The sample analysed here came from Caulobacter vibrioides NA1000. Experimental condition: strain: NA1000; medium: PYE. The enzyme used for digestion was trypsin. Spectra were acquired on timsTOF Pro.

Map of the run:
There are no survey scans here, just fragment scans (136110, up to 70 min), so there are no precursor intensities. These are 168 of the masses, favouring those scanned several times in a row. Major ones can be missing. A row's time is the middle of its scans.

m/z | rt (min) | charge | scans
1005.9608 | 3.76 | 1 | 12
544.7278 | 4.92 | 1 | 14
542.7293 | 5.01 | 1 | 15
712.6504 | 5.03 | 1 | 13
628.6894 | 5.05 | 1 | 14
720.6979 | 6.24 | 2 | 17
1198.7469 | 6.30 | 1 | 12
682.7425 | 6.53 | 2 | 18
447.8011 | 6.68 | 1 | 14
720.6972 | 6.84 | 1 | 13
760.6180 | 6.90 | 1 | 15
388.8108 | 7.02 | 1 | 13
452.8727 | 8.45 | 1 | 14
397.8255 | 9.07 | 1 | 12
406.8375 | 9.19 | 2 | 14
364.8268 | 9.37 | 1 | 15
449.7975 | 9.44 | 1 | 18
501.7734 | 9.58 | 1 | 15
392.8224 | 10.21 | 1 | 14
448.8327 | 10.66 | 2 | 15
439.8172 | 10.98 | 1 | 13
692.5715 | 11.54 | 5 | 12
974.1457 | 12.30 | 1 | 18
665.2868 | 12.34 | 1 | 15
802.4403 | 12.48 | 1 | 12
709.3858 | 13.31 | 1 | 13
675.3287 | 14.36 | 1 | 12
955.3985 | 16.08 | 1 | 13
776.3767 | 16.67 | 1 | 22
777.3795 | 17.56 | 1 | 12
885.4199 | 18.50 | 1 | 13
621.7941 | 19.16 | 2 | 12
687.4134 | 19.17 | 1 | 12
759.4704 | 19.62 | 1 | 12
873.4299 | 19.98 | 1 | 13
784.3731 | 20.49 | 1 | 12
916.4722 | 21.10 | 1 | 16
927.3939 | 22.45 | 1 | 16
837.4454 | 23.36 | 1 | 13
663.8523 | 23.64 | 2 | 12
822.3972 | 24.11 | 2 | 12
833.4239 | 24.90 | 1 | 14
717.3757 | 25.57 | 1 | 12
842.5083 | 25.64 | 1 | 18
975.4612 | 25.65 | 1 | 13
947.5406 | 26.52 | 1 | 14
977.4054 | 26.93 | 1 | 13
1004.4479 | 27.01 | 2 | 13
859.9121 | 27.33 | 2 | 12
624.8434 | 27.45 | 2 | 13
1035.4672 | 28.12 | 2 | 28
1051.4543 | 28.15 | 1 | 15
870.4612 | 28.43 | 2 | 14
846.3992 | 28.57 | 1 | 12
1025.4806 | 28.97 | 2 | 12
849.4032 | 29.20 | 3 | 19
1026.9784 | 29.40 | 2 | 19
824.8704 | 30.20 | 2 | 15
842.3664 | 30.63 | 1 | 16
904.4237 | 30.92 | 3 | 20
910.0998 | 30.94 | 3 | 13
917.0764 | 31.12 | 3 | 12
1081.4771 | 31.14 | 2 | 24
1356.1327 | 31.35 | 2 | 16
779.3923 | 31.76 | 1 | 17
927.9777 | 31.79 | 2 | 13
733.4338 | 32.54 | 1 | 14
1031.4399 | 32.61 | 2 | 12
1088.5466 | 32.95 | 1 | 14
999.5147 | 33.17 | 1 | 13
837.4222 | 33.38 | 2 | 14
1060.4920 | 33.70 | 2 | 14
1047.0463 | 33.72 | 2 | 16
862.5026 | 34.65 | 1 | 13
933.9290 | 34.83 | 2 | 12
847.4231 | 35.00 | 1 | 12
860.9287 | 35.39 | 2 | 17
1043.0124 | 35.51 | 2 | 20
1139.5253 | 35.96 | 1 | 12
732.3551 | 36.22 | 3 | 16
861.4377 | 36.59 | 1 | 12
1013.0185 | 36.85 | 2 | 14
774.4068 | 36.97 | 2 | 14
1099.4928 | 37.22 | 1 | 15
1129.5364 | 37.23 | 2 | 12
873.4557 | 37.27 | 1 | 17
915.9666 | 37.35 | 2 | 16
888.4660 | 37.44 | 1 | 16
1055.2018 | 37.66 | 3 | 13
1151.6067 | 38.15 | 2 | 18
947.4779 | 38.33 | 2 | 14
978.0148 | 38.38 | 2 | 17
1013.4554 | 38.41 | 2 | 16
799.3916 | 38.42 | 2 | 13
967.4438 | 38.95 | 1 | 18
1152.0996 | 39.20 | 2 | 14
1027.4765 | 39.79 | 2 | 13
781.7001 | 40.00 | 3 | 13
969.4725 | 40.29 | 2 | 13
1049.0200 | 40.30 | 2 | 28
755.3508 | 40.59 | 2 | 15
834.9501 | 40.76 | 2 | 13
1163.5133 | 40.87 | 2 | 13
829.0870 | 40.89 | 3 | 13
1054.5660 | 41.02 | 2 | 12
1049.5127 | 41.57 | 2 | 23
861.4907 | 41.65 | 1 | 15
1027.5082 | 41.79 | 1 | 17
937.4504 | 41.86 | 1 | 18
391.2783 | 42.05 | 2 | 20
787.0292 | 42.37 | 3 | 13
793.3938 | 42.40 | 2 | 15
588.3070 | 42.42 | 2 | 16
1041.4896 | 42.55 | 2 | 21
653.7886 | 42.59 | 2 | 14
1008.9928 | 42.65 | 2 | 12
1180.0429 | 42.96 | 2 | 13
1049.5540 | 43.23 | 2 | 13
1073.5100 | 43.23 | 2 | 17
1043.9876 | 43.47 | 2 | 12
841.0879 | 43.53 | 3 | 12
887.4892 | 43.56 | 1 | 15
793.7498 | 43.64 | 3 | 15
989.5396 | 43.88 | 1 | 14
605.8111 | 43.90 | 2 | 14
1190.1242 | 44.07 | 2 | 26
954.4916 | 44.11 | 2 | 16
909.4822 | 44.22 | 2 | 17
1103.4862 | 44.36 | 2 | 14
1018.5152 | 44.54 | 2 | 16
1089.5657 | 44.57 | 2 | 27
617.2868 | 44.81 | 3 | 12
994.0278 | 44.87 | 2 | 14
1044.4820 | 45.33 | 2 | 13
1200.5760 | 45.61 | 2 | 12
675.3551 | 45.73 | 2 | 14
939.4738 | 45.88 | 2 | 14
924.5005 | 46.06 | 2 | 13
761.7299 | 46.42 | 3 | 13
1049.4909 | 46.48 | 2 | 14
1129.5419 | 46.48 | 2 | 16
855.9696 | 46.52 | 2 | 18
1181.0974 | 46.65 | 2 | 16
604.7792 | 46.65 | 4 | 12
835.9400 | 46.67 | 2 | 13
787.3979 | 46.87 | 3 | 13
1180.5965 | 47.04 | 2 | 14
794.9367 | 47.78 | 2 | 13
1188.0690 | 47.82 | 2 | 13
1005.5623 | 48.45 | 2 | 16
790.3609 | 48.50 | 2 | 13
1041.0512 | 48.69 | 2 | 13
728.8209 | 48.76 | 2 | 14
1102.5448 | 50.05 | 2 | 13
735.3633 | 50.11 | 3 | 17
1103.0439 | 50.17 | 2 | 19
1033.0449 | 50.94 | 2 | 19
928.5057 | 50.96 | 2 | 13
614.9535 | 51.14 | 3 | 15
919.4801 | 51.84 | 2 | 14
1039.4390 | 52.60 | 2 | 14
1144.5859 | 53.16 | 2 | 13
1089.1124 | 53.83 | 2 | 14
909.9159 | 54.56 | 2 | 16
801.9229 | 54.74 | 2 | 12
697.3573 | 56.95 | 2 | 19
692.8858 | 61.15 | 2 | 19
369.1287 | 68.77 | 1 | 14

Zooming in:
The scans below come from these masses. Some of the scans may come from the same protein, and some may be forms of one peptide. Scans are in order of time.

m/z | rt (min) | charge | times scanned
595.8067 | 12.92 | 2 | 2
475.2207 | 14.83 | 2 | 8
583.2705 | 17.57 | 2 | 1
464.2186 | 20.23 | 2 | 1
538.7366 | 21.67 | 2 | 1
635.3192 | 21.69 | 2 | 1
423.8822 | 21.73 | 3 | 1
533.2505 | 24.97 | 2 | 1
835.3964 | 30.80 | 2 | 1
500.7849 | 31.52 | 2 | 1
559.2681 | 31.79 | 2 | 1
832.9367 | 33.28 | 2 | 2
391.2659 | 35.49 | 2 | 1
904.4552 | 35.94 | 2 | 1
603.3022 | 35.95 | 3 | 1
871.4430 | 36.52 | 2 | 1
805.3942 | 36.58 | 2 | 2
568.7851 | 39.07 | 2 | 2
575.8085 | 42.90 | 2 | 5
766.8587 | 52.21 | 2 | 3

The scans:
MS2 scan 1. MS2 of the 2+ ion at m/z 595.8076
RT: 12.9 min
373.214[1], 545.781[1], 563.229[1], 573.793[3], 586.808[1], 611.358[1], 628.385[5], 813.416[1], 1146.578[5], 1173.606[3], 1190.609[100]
ID: TTGTSDVRPTR
Chance of being right: 60%
Assignments: y3 373.214, y5 628.385, b6 563.229, y5-NH3 611.358, y7-NH3 813.416, precursor-H2O 2+ 586.808, precursor 1190.609

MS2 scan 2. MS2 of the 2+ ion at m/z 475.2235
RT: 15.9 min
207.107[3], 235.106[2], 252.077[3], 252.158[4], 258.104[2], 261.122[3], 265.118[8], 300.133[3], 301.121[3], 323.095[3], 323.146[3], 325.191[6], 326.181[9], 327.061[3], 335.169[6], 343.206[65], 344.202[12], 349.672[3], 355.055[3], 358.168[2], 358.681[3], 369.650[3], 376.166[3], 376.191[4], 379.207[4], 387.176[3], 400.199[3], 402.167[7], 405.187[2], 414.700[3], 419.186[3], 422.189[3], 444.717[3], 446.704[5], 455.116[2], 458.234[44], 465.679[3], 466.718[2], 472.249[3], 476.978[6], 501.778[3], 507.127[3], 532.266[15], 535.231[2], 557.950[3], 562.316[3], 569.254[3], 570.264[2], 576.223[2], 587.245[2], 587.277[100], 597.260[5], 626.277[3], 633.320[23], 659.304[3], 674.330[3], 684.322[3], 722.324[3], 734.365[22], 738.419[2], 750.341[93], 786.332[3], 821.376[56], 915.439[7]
ID: GAAYEDPAR
Chance of being right: 99%
Assignments: y3 343.206, y4 458.234, y5 587.277, y6 750.341, y7 821.376, y8 2+ 446.704, y3-NH3 326.181, internal AY 235.106

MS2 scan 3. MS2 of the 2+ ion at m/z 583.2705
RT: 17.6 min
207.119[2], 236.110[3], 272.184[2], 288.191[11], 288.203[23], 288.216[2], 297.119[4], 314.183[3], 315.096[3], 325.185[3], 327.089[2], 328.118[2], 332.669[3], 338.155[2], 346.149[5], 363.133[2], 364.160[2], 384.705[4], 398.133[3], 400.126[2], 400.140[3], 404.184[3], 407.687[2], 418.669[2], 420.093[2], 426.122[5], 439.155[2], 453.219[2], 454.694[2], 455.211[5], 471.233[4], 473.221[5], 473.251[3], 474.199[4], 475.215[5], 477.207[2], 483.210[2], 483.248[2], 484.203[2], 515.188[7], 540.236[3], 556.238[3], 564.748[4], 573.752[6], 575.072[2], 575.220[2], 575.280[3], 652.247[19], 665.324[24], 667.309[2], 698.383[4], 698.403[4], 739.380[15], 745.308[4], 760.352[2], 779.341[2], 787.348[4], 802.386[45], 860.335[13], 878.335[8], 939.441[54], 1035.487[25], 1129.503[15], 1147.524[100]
ID: EPHHFDDLR
Chance of being right: 98%
Assignments: y2 288.203, y5 665.324, y6 802.386, y7 939.441, b3 364.160, b7 878.335, b3-H2O 346.149, b4-H2O 483.210, b6-H2O 745.308, b7-H2O 860.335, internal HFDD 515.188

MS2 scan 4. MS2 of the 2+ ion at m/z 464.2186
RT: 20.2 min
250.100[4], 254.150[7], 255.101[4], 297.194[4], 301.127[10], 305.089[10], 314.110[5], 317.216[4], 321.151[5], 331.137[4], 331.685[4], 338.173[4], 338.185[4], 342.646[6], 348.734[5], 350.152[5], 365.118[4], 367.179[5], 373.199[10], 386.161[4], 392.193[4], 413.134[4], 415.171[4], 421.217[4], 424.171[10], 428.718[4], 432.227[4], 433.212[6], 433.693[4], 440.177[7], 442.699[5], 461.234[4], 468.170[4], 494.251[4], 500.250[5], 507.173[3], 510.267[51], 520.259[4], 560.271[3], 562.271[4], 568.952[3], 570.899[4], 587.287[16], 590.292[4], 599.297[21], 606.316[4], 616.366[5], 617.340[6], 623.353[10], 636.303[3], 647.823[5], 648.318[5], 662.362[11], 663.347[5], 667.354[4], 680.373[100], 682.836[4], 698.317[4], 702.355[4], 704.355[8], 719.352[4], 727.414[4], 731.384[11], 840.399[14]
ID: SC[Carbamidomethyl]GLTAYR
Chance of being right: 99%
Assignments: y2 338.185, y4 510.267, y5 623.353, y6 680.373, y7 840.399, b3 305.089, y2-NH3 321.151, y3-NH3 392.193, y5-NH3 606.316, y6-H2O 662.362, y6-NH3 663.347, y6-H2O 2+ 331.685

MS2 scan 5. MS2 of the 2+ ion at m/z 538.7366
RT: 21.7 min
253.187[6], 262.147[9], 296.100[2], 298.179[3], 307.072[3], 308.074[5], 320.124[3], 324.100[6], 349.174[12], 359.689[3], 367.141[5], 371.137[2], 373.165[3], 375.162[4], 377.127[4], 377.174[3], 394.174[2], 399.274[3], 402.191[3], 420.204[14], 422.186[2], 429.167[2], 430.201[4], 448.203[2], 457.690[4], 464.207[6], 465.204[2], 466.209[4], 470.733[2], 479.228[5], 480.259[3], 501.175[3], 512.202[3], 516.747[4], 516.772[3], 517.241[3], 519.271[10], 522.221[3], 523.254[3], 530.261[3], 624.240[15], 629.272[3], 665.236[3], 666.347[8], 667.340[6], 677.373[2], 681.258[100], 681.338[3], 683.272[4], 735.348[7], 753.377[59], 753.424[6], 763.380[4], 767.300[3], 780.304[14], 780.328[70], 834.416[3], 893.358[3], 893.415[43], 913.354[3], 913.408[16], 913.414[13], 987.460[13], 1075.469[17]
ID: YC[Carbamidomethyl]SFVASDK
Chance of being right: 99%
Assignments: y3 349.174, y4 420.204, y5 519.271, y6 666.347, y7 753.377, y8 913.408, b2 324.100, y4-H2O 402.191, y8-H2O 2+ 448.203

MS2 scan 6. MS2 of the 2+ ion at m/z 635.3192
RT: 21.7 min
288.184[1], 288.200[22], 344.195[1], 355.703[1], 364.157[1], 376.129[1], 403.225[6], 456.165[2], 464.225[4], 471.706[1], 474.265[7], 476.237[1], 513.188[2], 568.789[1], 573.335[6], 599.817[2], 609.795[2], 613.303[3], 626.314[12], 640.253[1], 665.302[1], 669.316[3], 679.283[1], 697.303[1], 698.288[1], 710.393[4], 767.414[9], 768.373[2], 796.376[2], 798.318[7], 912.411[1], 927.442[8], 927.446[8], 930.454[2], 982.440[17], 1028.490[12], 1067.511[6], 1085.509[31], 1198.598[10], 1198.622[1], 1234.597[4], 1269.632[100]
ID: ALGTC[Carbamidomethyl]GHVADLR
Chance of being right: 99%
Assignments: y2 288.200, y3 403.225, y4 474.265, y5 573.335, y6 710.393, y6 2+ 355.703, y7 767.414, y8 927.446, y8 2+ 464.225, y9 1028.490, y10 1085.509, y11 1198.598, b7 697.303, b8 796.376, b10 982.440, y10-H2O 1067.511, a7 669.316, precursor-H2O 2+ 626.314, precursor 1269.632, internal GTC[Carbamidomethyl]G 376.129, internal TC[Carbamidomethyl]GH 456.165

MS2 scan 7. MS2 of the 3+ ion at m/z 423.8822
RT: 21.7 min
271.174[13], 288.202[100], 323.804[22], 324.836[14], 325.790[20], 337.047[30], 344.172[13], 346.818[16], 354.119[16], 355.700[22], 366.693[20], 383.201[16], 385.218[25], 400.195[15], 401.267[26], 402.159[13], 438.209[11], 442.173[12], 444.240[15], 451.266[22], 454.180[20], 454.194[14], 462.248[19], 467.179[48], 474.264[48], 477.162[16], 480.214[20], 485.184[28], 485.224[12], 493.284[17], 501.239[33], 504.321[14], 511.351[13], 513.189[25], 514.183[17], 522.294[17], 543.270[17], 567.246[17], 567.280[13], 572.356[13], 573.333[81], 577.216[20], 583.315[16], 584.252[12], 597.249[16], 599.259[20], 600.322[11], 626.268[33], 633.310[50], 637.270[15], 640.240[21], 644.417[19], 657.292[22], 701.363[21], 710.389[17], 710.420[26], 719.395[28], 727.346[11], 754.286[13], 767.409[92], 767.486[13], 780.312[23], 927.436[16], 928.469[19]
The same neutral mass as scan 6, in a different charge state and at about the same time. Recurring here: scan 6's y2, y4, y5, y6, y6 2+, y7 and y8.
ID: ALGTC[Carbamidomethyl]GHVADLR
Chance of being right: 99%
Assignments: y2 288.202, y4 474.264, y5 573.333, y6 710.389, y6 2+ 355.700, y7 767.409, y8 927.436, y10 2+ 543.270, y2-NH3 271.174, y3-H2O 385.218, b5-H2O 485.224

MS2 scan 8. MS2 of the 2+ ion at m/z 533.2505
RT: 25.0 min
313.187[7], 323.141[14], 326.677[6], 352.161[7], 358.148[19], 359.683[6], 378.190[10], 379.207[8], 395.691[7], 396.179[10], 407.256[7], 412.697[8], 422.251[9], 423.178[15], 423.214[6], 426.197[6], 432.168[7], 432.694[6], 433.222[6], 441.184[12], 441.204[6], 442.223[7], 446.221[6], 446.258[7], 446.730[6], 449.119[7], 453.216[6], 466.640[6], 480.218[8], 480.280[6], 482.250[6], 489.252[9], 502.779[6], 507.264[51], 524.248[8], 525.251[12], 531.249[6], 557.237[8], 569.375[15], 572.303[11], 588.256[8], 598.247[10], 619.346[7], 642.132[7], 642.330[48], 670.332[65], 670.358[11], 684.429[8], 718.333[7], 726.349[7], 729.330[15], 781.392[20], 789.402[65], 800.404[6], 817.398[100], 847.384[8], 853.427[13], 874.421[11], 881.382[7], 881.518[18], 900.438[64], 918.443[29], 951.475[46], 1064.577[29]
ID: ALQHGYFTE
Chance of being right: 98%
Assignments: y3 396.179, y7 881.382, y7 2+ 441.184, b3 313.187, b5 507.264, b6 670.332, b7 817.398, b8 918.443, y5-H2O 598.247, b4-NH3 433.222, b5-H2O 489.252, b8-H2O 900.438, a7 789.402, precursor-H2O 2+ 524.248, internal HGY 358.148, internal LQH 379.207

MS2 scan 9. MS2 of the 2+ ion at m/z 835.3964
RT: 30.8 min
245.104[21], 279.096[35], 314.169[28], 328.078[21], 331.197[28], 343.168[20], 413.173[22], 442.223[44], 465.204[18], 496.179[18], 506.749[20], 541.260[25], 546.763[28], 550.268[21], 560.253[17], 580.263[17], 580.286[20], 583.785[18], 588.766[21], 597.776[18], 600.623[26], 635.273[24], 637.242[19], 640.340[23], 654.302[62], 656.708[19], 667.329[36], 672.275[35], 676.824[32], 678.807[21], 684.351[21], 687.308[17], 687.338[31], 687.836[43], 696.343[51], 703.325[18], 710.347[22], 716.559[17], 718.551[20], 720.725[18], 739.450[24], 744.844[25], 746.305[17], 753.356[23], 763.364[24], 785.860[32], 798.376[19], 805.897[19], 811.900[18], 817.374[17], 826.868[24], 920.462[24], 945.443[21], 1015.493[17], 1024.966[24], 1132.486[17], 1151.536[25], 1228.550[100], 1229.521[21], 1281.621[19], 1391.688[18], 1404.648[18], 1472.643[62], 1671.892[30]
ID: VVDQPDADHVTLTME
Chance of being right: 35%
Assignments: y2 279.096, y8 945.443, y11 1228.550, y12 2+ 678.807, y14 2+ 785.860, b3 314.169, b4 442.223, b6 654.302, b13 1391.688, b13 2+ 696.343, b11-H2O 2+ 580.263, b13-H2O 2+ 687.338, b13-NH3 2+ 687.836, b14-NH3 2+ 753.356, precursor-NH3 2+ 826.868, internal PDADHV 635.273

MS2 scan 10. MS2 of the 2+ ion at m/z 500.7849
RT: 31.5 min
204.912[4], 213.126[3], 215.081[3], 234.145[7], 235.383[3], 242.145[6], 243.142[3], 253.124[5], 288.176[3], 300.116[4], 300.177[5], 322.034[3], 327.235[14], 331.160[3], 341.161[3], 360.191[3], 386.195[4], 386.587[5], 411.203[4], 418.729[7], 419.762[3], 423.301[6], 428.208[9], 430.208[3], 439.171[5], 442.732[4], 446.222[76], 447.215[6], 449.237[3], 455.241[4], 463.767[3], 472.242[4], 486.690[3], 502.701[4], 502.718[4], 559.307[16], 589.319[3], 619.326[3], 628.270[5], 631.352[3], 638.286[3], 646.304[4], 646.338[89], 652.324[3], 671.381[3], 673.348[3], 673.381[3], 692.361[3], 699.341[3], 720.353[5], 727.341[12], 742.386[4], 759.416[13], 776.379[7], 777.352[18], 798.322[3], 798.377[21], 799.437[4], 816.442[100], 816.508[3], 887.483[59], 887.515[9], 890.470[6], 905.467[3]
ID: LAGISLPDSK
Chance of being right: 99%
Assignments: y2 234.145, y4 446.222, y5 559.307, y6 646.338, y7 759.416, y8 816.442, y9 887.483, y3-H2O 331.160, y4-H2O 428.208, y7-NH3 742.386, internal PDS 300.116

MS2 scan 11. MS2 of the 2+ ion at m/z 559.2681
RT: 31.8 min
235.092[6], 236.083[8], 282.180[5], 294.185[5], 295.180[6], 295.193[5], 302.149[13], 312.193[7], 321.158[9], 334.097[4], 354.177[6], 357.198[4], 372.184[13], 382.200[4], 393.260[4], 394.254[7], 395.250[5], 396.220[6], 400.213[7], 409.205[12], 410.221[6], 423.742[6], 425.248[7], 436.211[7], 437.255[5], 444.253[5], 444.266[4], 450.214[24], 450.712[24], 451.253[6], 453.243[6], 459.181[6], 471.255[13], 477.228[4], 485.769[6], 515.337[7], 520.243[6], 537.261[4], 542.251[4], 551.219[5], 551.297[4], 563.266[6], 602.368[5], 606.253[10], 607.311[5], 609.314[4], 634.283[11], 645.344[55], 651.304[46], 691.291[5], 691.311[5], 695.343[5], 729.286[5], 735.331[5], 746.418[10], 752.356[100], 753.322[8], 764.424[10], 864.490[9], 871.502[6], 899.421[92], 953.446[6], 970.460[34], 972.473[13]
ID: FAFTNQDFK
Chance of being right: 99%
Assignments: y2 294.185, y3 409.205, y4 537.261, y5 651.304, y6 752.356, y7 899.421, y7 2+ 450.214, y8 970.460, y4-NH3 520.243, y5-NH3 634.283, y6-NH3 735.331, y8-NH3 953.446, y8-NH3 2+ 477.228, b5-H2O 563.266, b6-H2O 691.311, internal TNQD 459.181, y7 2+ isotope 450.712

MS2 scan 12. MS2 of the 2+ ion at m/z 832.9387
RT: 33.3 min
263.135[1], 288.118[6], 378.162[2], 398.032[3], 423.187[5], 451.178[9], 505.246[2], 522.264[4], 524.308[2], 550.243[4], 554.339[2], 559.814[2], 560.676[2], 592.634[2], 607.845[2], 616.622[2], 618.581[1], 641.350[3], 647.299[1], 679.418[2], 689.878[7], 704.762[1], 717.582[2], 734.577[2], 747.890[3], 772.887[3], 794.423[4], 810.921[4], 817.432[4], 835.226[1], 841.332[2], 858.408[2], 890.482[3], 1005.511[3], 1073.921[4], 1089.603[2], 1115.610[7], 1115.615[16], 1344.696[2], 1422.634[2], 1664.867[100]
ID: TADYVPKPALATFDR
Chance of being right: 70%
Assignments: y8 890.482, y10 1115.615, y11 2+ 607.845, b3 288.118, b4 451.178, b5 550.243, b6 647.299, a4 423.187

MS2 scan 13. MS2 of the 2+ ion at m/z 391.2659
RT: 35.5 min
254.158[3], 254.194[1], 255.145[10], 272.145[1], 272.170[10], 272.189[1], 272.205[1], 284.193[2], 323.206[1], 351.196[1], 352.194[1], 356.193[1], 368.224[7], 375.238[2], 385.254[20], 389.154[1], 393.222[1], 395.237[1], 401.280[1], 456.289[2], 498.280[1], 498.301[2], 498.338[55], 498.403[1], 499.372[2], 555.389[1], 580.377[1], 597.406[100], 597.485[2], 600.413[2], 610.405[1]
ID: AIVLLPR
Chance of being right: 99%
Assignments: y2 272.170, y3 385.254, y4 498.338, y5 597.406, b3 284.193, y2-H2O 254.158, y2-NH3 255.145, y3-NH3 368.224, y5-NH3 580.377

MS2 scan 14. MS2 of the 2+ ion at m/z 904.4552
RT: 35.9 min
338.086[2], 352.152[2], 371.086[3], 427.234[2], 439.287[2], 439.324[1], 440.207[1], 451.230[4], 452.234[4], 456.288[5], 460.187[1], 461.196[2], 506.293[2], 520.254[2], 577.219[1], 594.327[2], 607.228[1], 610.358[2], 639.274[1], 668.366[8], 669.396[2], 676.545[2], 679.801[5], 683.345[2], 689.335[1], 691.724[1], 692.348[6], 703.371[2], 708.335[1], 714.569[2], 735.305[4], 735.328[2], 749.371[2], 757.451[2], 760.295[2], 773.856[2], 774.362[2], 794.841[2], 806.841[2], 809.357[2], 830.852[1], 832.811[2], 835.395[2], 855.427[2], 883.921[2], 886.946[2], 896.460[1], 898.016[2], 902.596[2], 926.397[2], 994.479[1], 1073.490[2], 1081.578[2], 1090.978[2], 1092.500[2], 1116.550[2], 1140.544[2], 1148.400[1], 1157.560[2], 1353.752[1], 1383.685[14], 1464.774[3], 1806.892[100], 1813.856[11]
ID: VHDVSLDC[Carbamidomethyl]LTPDPALR
Chance of being right: 45%
Assignments: y4 456.288, y6 668.366, y10 1157.560, b4 451.230, b8 926.397, b9 2+ 520.254, b10 1140.544

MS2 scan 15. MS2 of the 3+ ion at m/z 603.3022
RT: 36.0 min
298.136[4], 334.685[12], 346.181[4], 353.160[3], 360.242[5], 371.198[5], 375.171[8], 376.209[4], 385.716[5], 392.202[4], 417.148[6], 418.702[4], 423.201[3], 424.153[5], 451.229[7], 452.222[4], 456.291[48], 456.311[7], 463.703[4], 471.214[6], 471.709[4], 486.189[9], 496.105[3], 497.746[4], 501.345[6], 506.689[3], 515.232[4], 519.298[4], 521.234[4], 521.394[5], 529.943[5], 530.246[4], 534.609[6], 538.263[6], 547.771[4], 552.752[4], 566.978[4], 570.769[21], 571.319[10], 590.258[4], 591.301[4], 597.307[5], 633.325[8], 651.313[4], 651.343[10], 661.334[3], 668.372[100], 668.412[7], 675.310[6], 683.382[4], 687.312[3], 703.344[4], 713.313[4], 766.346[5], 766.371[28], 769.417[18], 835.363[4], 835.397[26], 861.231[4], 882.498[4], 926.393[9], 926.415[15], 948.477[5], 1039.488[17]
ID: VHDVSLDC[Carbamidomethyl]LTPDPALR
Chance of being right: 99%
Assignments: y4 456.291, y5 571.319, y6 668.372, y6 2+ 334.685, y7 769.417, y8 882.498, b4 451.229, b5 538.263, b6 651.343, b7 766.371, b8 926.393, b8 2+ 463.703, b9 1039.488, b10 2+ 570.769, y7-H2O 2+ 376.209, b6-H2O 633.325, precursor-H2O 3+ 597.307, internal C[Carbamidomethyl]LT 375.171

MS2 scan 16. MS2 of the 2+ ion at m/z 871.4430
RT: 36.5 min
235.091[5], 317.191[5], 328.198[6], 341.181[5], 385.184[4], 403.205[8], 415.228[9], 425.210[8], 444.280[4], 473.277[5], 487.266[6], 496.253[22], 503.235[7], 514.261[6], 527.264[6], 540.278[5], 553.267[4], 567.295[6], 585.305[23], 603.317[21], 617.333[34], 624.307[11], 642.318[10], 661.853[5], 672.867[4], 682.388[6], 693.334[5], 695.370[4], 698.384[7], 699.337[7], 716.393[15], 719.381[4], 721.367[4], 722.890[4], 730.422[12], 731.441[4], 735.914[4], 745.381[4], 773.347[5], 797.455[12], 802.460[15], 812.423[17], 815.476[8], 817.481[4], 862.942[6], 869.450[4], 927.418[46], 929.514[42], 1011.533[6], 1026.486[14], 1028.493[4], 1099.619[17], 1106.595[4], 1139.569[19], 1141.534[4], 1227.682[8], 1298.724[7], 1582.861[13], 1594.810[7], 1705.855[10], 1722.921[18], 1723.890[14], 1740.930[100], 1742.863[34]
ID: LGMTTVLVGPHAAASTSE
Chance of being right: 90%
Assignments: y2 235.091, y8 773.347, y10 927.418, y11 1026.486, y12 1139.569, b4 403.205, b6 603.317, b7 716.393, b8 815.476, b11 1106.595, b17 1594.810, b4-H2O 385.184, b6-H2O 585.305, b7-H2O 698.384, b8-H2O 797.455, b16-H2O 2+ 745.381, precursor-NH3 2+ 862.942

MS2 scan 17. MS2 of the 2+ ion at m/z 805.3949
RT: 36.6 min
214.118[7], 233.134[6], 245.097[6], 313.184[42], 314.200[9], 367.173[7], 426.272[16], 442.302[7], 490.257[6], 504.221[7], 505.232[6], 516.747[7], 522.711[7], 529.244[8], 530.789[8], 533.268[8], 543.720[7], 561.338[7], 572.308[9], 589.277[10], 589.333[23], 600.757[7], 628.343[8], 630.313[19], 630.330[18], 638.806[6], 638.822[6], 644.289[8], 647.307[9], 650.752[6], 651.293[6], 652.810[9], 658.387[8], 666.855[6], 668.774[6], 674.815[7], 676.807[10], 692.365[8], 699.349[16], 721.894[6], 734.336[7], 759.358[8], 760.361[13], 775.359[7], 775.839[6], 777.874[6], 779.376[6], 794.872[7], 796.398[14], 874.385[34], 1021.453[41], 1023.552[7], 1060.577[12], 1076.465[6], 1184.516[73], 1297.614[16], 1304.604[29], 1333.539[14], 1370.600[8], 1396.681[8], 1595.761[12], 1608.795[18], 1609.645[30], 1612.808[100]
ID: NVVIYFDEPTQER
Chance of being right: 99%
Assignments: y4 533.268, y5 630.313, y6 759.358, y7 874.385, y8 1021.453, y9 1184.516, y10 1297.614, y11 1396.681, b2 214.118, b3 313.184, b4 426.272, b5 589.333, b5-NH3 572.308, a5 561.338, precursor-H2O 2+ 796.398

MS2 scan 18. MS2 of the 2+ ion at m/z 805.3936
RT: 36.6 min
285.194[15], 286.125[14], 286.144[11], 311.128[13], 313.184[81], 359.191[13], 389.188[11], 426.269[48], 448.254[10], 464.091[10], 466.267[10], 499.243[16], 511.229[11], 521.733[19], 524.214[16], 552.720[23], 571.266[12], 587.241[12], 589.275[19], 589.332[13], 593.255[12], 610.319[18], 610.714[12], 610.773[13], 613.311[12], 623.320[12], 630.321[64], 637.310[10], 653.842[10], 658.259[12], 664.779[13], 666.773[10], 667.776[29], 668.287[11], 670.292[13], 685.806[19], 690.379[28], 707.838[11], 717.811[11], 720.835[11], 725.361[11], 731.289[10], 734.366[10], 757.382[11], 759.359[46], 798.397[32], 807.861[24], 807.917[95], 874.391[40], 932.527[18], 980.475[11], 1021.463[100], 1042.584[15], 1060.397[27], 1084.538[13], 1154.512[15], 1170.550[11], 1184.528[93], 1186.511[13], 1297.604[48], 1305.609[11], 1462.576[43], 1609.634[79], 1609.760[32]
The same precursor as scan 17 and at about the same time. The peaks in common include scan 17's b4, b5, y5, y6, y7, y8, y9 and y10.
ID: NVVIYFDEPTQER
Chance of being right: 99%
Assignments: y5 630.321, y6 759.359, y7 874.391, y8 1021.463, y8 2+ 511.229, y9 1184.528, y10 1297.604, b3 313.184, b4 426.269, b5 589.332, b8 980.475, a3 285.194

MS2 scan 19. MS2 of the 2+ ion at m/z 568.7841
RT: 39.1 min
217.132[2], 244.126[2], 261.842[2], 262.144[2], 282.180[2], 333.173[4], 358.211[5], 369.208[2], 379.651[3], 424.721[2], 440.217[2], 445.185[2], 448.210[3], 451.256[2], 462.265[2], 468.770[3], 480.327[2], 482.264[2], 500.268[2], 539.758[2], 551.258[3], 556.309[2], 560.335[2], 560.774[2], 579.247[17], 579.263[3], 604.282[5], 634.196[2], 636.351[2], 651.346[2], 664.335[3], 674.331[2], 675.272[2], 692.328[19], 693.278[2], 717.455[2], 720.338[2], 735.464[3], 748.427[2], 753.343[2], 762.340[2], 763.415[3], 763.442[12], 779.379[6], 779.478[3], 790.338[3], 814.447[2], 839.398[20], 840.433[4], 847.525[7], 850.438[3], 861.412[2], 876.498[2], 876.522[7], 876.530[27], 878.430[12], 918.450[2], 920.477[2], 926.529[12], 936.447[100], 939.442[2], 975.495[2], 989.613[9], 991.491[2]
ID: TVPFLMDADK
Chance of being right: 99%
Assignments: y2 262.144, y3 333.173, y4 448.210, y5 579.247, y6 692.328, y7 839.398, y8 936.447, y2-H2O 244.126, y6-H2O 674.331, y8-H2O 918.450, internal PFL 358.211, internal PFLMD 604.282

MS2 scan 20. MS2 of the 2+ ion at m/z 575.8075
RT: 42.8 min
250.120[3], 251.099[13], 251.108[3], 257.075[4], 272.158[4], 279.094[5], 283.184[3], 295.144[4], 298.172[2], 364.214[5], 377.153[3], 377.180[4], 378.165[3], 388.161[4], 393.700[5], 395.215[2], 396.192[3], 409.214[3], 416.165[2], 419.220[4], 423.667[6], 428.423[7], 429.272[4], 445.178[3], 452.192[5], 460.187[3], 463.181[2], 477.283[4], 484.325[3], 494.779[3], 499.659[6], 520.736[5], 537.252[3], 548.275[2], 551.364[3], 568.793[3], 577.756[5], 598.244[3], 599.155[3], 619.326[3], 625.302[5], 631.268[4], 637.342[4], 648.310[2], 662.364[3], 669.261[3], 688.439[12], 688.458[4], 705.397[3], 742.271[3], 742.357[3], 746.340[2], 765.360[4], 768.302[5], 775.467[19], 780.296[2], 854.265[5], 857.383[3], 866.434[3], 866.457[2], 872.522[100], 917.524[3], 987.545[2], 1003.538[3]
ID: YDPSLPLAFK
Chance of being right: 90%
Assignments: y6 688.439, y7 775.467, y8 872.522, y9 987.545, b2 279.094, b4 463.181, a2 251.099

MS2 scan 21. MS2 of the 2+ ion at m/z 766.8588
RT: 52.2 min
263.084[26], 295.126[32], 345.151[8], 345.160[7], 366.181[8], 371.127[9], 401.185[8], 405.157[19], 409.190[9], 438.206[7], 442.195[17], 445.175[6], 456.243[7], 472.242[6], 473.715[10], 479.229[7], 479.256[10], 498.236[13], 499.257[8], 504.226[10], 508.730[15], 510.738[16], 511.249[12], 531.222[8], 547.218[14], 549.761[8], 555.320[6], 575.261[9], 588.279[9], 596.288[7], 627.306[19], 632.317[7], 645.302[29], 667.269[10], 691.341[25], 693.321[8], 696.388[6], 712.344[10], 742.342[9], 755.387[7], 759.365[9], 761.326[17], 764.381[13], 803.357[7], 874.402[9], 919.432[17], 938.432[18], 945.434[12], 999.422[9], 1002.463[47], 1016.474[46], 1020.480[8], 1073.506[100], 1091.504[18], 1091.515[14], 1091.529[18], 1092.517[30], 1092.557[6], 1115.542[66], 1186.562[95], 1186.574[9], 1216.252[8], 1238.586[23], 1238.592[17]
ID: LHDIDPPMTAFFE
Chance of being right: 99%
Assignments: y2 295.126, y3 442.195, b3 366.181, b4 479.256, b6 691.341, b8 919.432, b9 1020.480, b9 2+ 510.738, b10 1091.515, b11 1238.586, b12 2+ 693.321, b9-H2O 1002.463, b10-H2O 1073.506, internal PMTA 401.185, internal PPMTA 498.236, internal PPMTAF 645.302

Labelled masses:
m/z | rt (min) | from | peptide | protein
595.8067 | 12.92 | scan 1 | TTGTSDVRPTR (uncertain) | truB, if the peptide is right
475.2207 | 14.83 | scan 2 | GAAYEDPAR | Zinc protease (A0A0H3CBS2)
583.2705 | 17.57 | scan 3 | EPHHFDDLR | Chemotaxis protein methyltransferase (A0A0H3C6W0)
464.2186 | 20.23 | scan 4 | SC[Carbamidomethyl]GLTAYR | Chemotaxis protein methyltransferase (A0A0H3C6W0)
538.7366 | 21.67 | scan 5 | YC[Carbamidomethyl]SFVASDK | Chemotaxis protein methyltransferase (A0A0H3C6W0)
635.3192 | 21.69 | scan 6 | ALGTC[Carbamidomethyl]GHVADLR | truB
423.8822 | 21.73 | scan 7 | ALGTC[Carbamidomethyl]GHVADLR | truB
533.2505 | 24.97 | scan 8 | ALQHGYFTE | Pyrimidine 5'-nucleotidase family protein (A0A0H3C5K2)
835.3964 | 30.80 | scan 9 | VVDQPDADHVTLTME (only a guess) | truB, if the peptide is right
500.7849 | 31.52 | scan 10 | LAGISLPDSK | Chemotaxis protein methyltransferase (A0A0H3C6W0)
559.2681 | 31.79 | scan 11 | FAFTNQDFK | Chemotaxis protein methyltransferase (A0A0H3C6W0)
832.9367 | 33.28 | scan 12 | TADYVPKPALATFDR (uncertain) | Pyrimidine 5'-nucleotidase family protein (A0A0H3C5K2), if the peptide is right
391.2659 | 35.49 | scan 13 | AIVLLPR | truB
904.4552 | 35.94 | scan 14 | VHDVSLDC[Carbamidomethyl]LTPDPALR (only a guess) | Pyrimidine 5'-nucleotidase family protein (A0A0H3C5K2), if the peptide is right
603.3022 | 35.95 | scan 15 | VHDVSLDC[Carbamidomethyl]LTPDPALR | Pyrimidine 5'-nucleotidase family protein (A0A0H3C5K2)
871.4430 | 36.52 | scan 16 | LGMTTVLVGPHAAASTSE | Pyrimidine 5'-nucleotidase family protein (A0A0H3C5K2)
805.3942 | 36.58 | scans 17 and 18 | NVVIYFDEPTQER | Chemotaxis protein methyltransferase (A0A0H3C6W0)
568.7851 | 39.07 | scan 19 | TVPFLMDADK | truB
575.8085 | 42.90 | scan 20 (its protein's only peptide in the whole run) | YDPSLPLAFK | Cro/CI-family transcriptional regulator (A0A0H3C8R8) (rests on one peptide)
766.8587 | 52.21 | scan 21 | LHDIDPPMTAFFE | Pyrimidine 5'-nucleotidase family protein (A0A0H3C5K2)

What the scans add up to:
- Scans 3, 4, 5, 10, 11, 17 and 18: 6 peptides of Chemotaxis protein methyltransferase (CCNA_00444, A0A0H3C6W0). These scans cover residues 20-28, 37-46, 69-77, 99-107, 238-250 and 282-289 of its 293 residues.
- Scans 6, 7, 13 and 19: 3 peptides of tRNA pseudouridine synthase B (truB, P58063). These scans cover residues 64-73, 190-201 and 260-266 of its 310 residues. Scans 1 and 9 may belong here too.
- Scans 8, 15, 16 and 21: 4 peptides of Pyrimidine 5'-nucleotidase family protein (CCNA_00284, A0A0H3C5K2). These scans cover residues 51-59, 82-97, 157-169 and 181-198 of its 221 residues. Scans 12 and 14 may belong here too.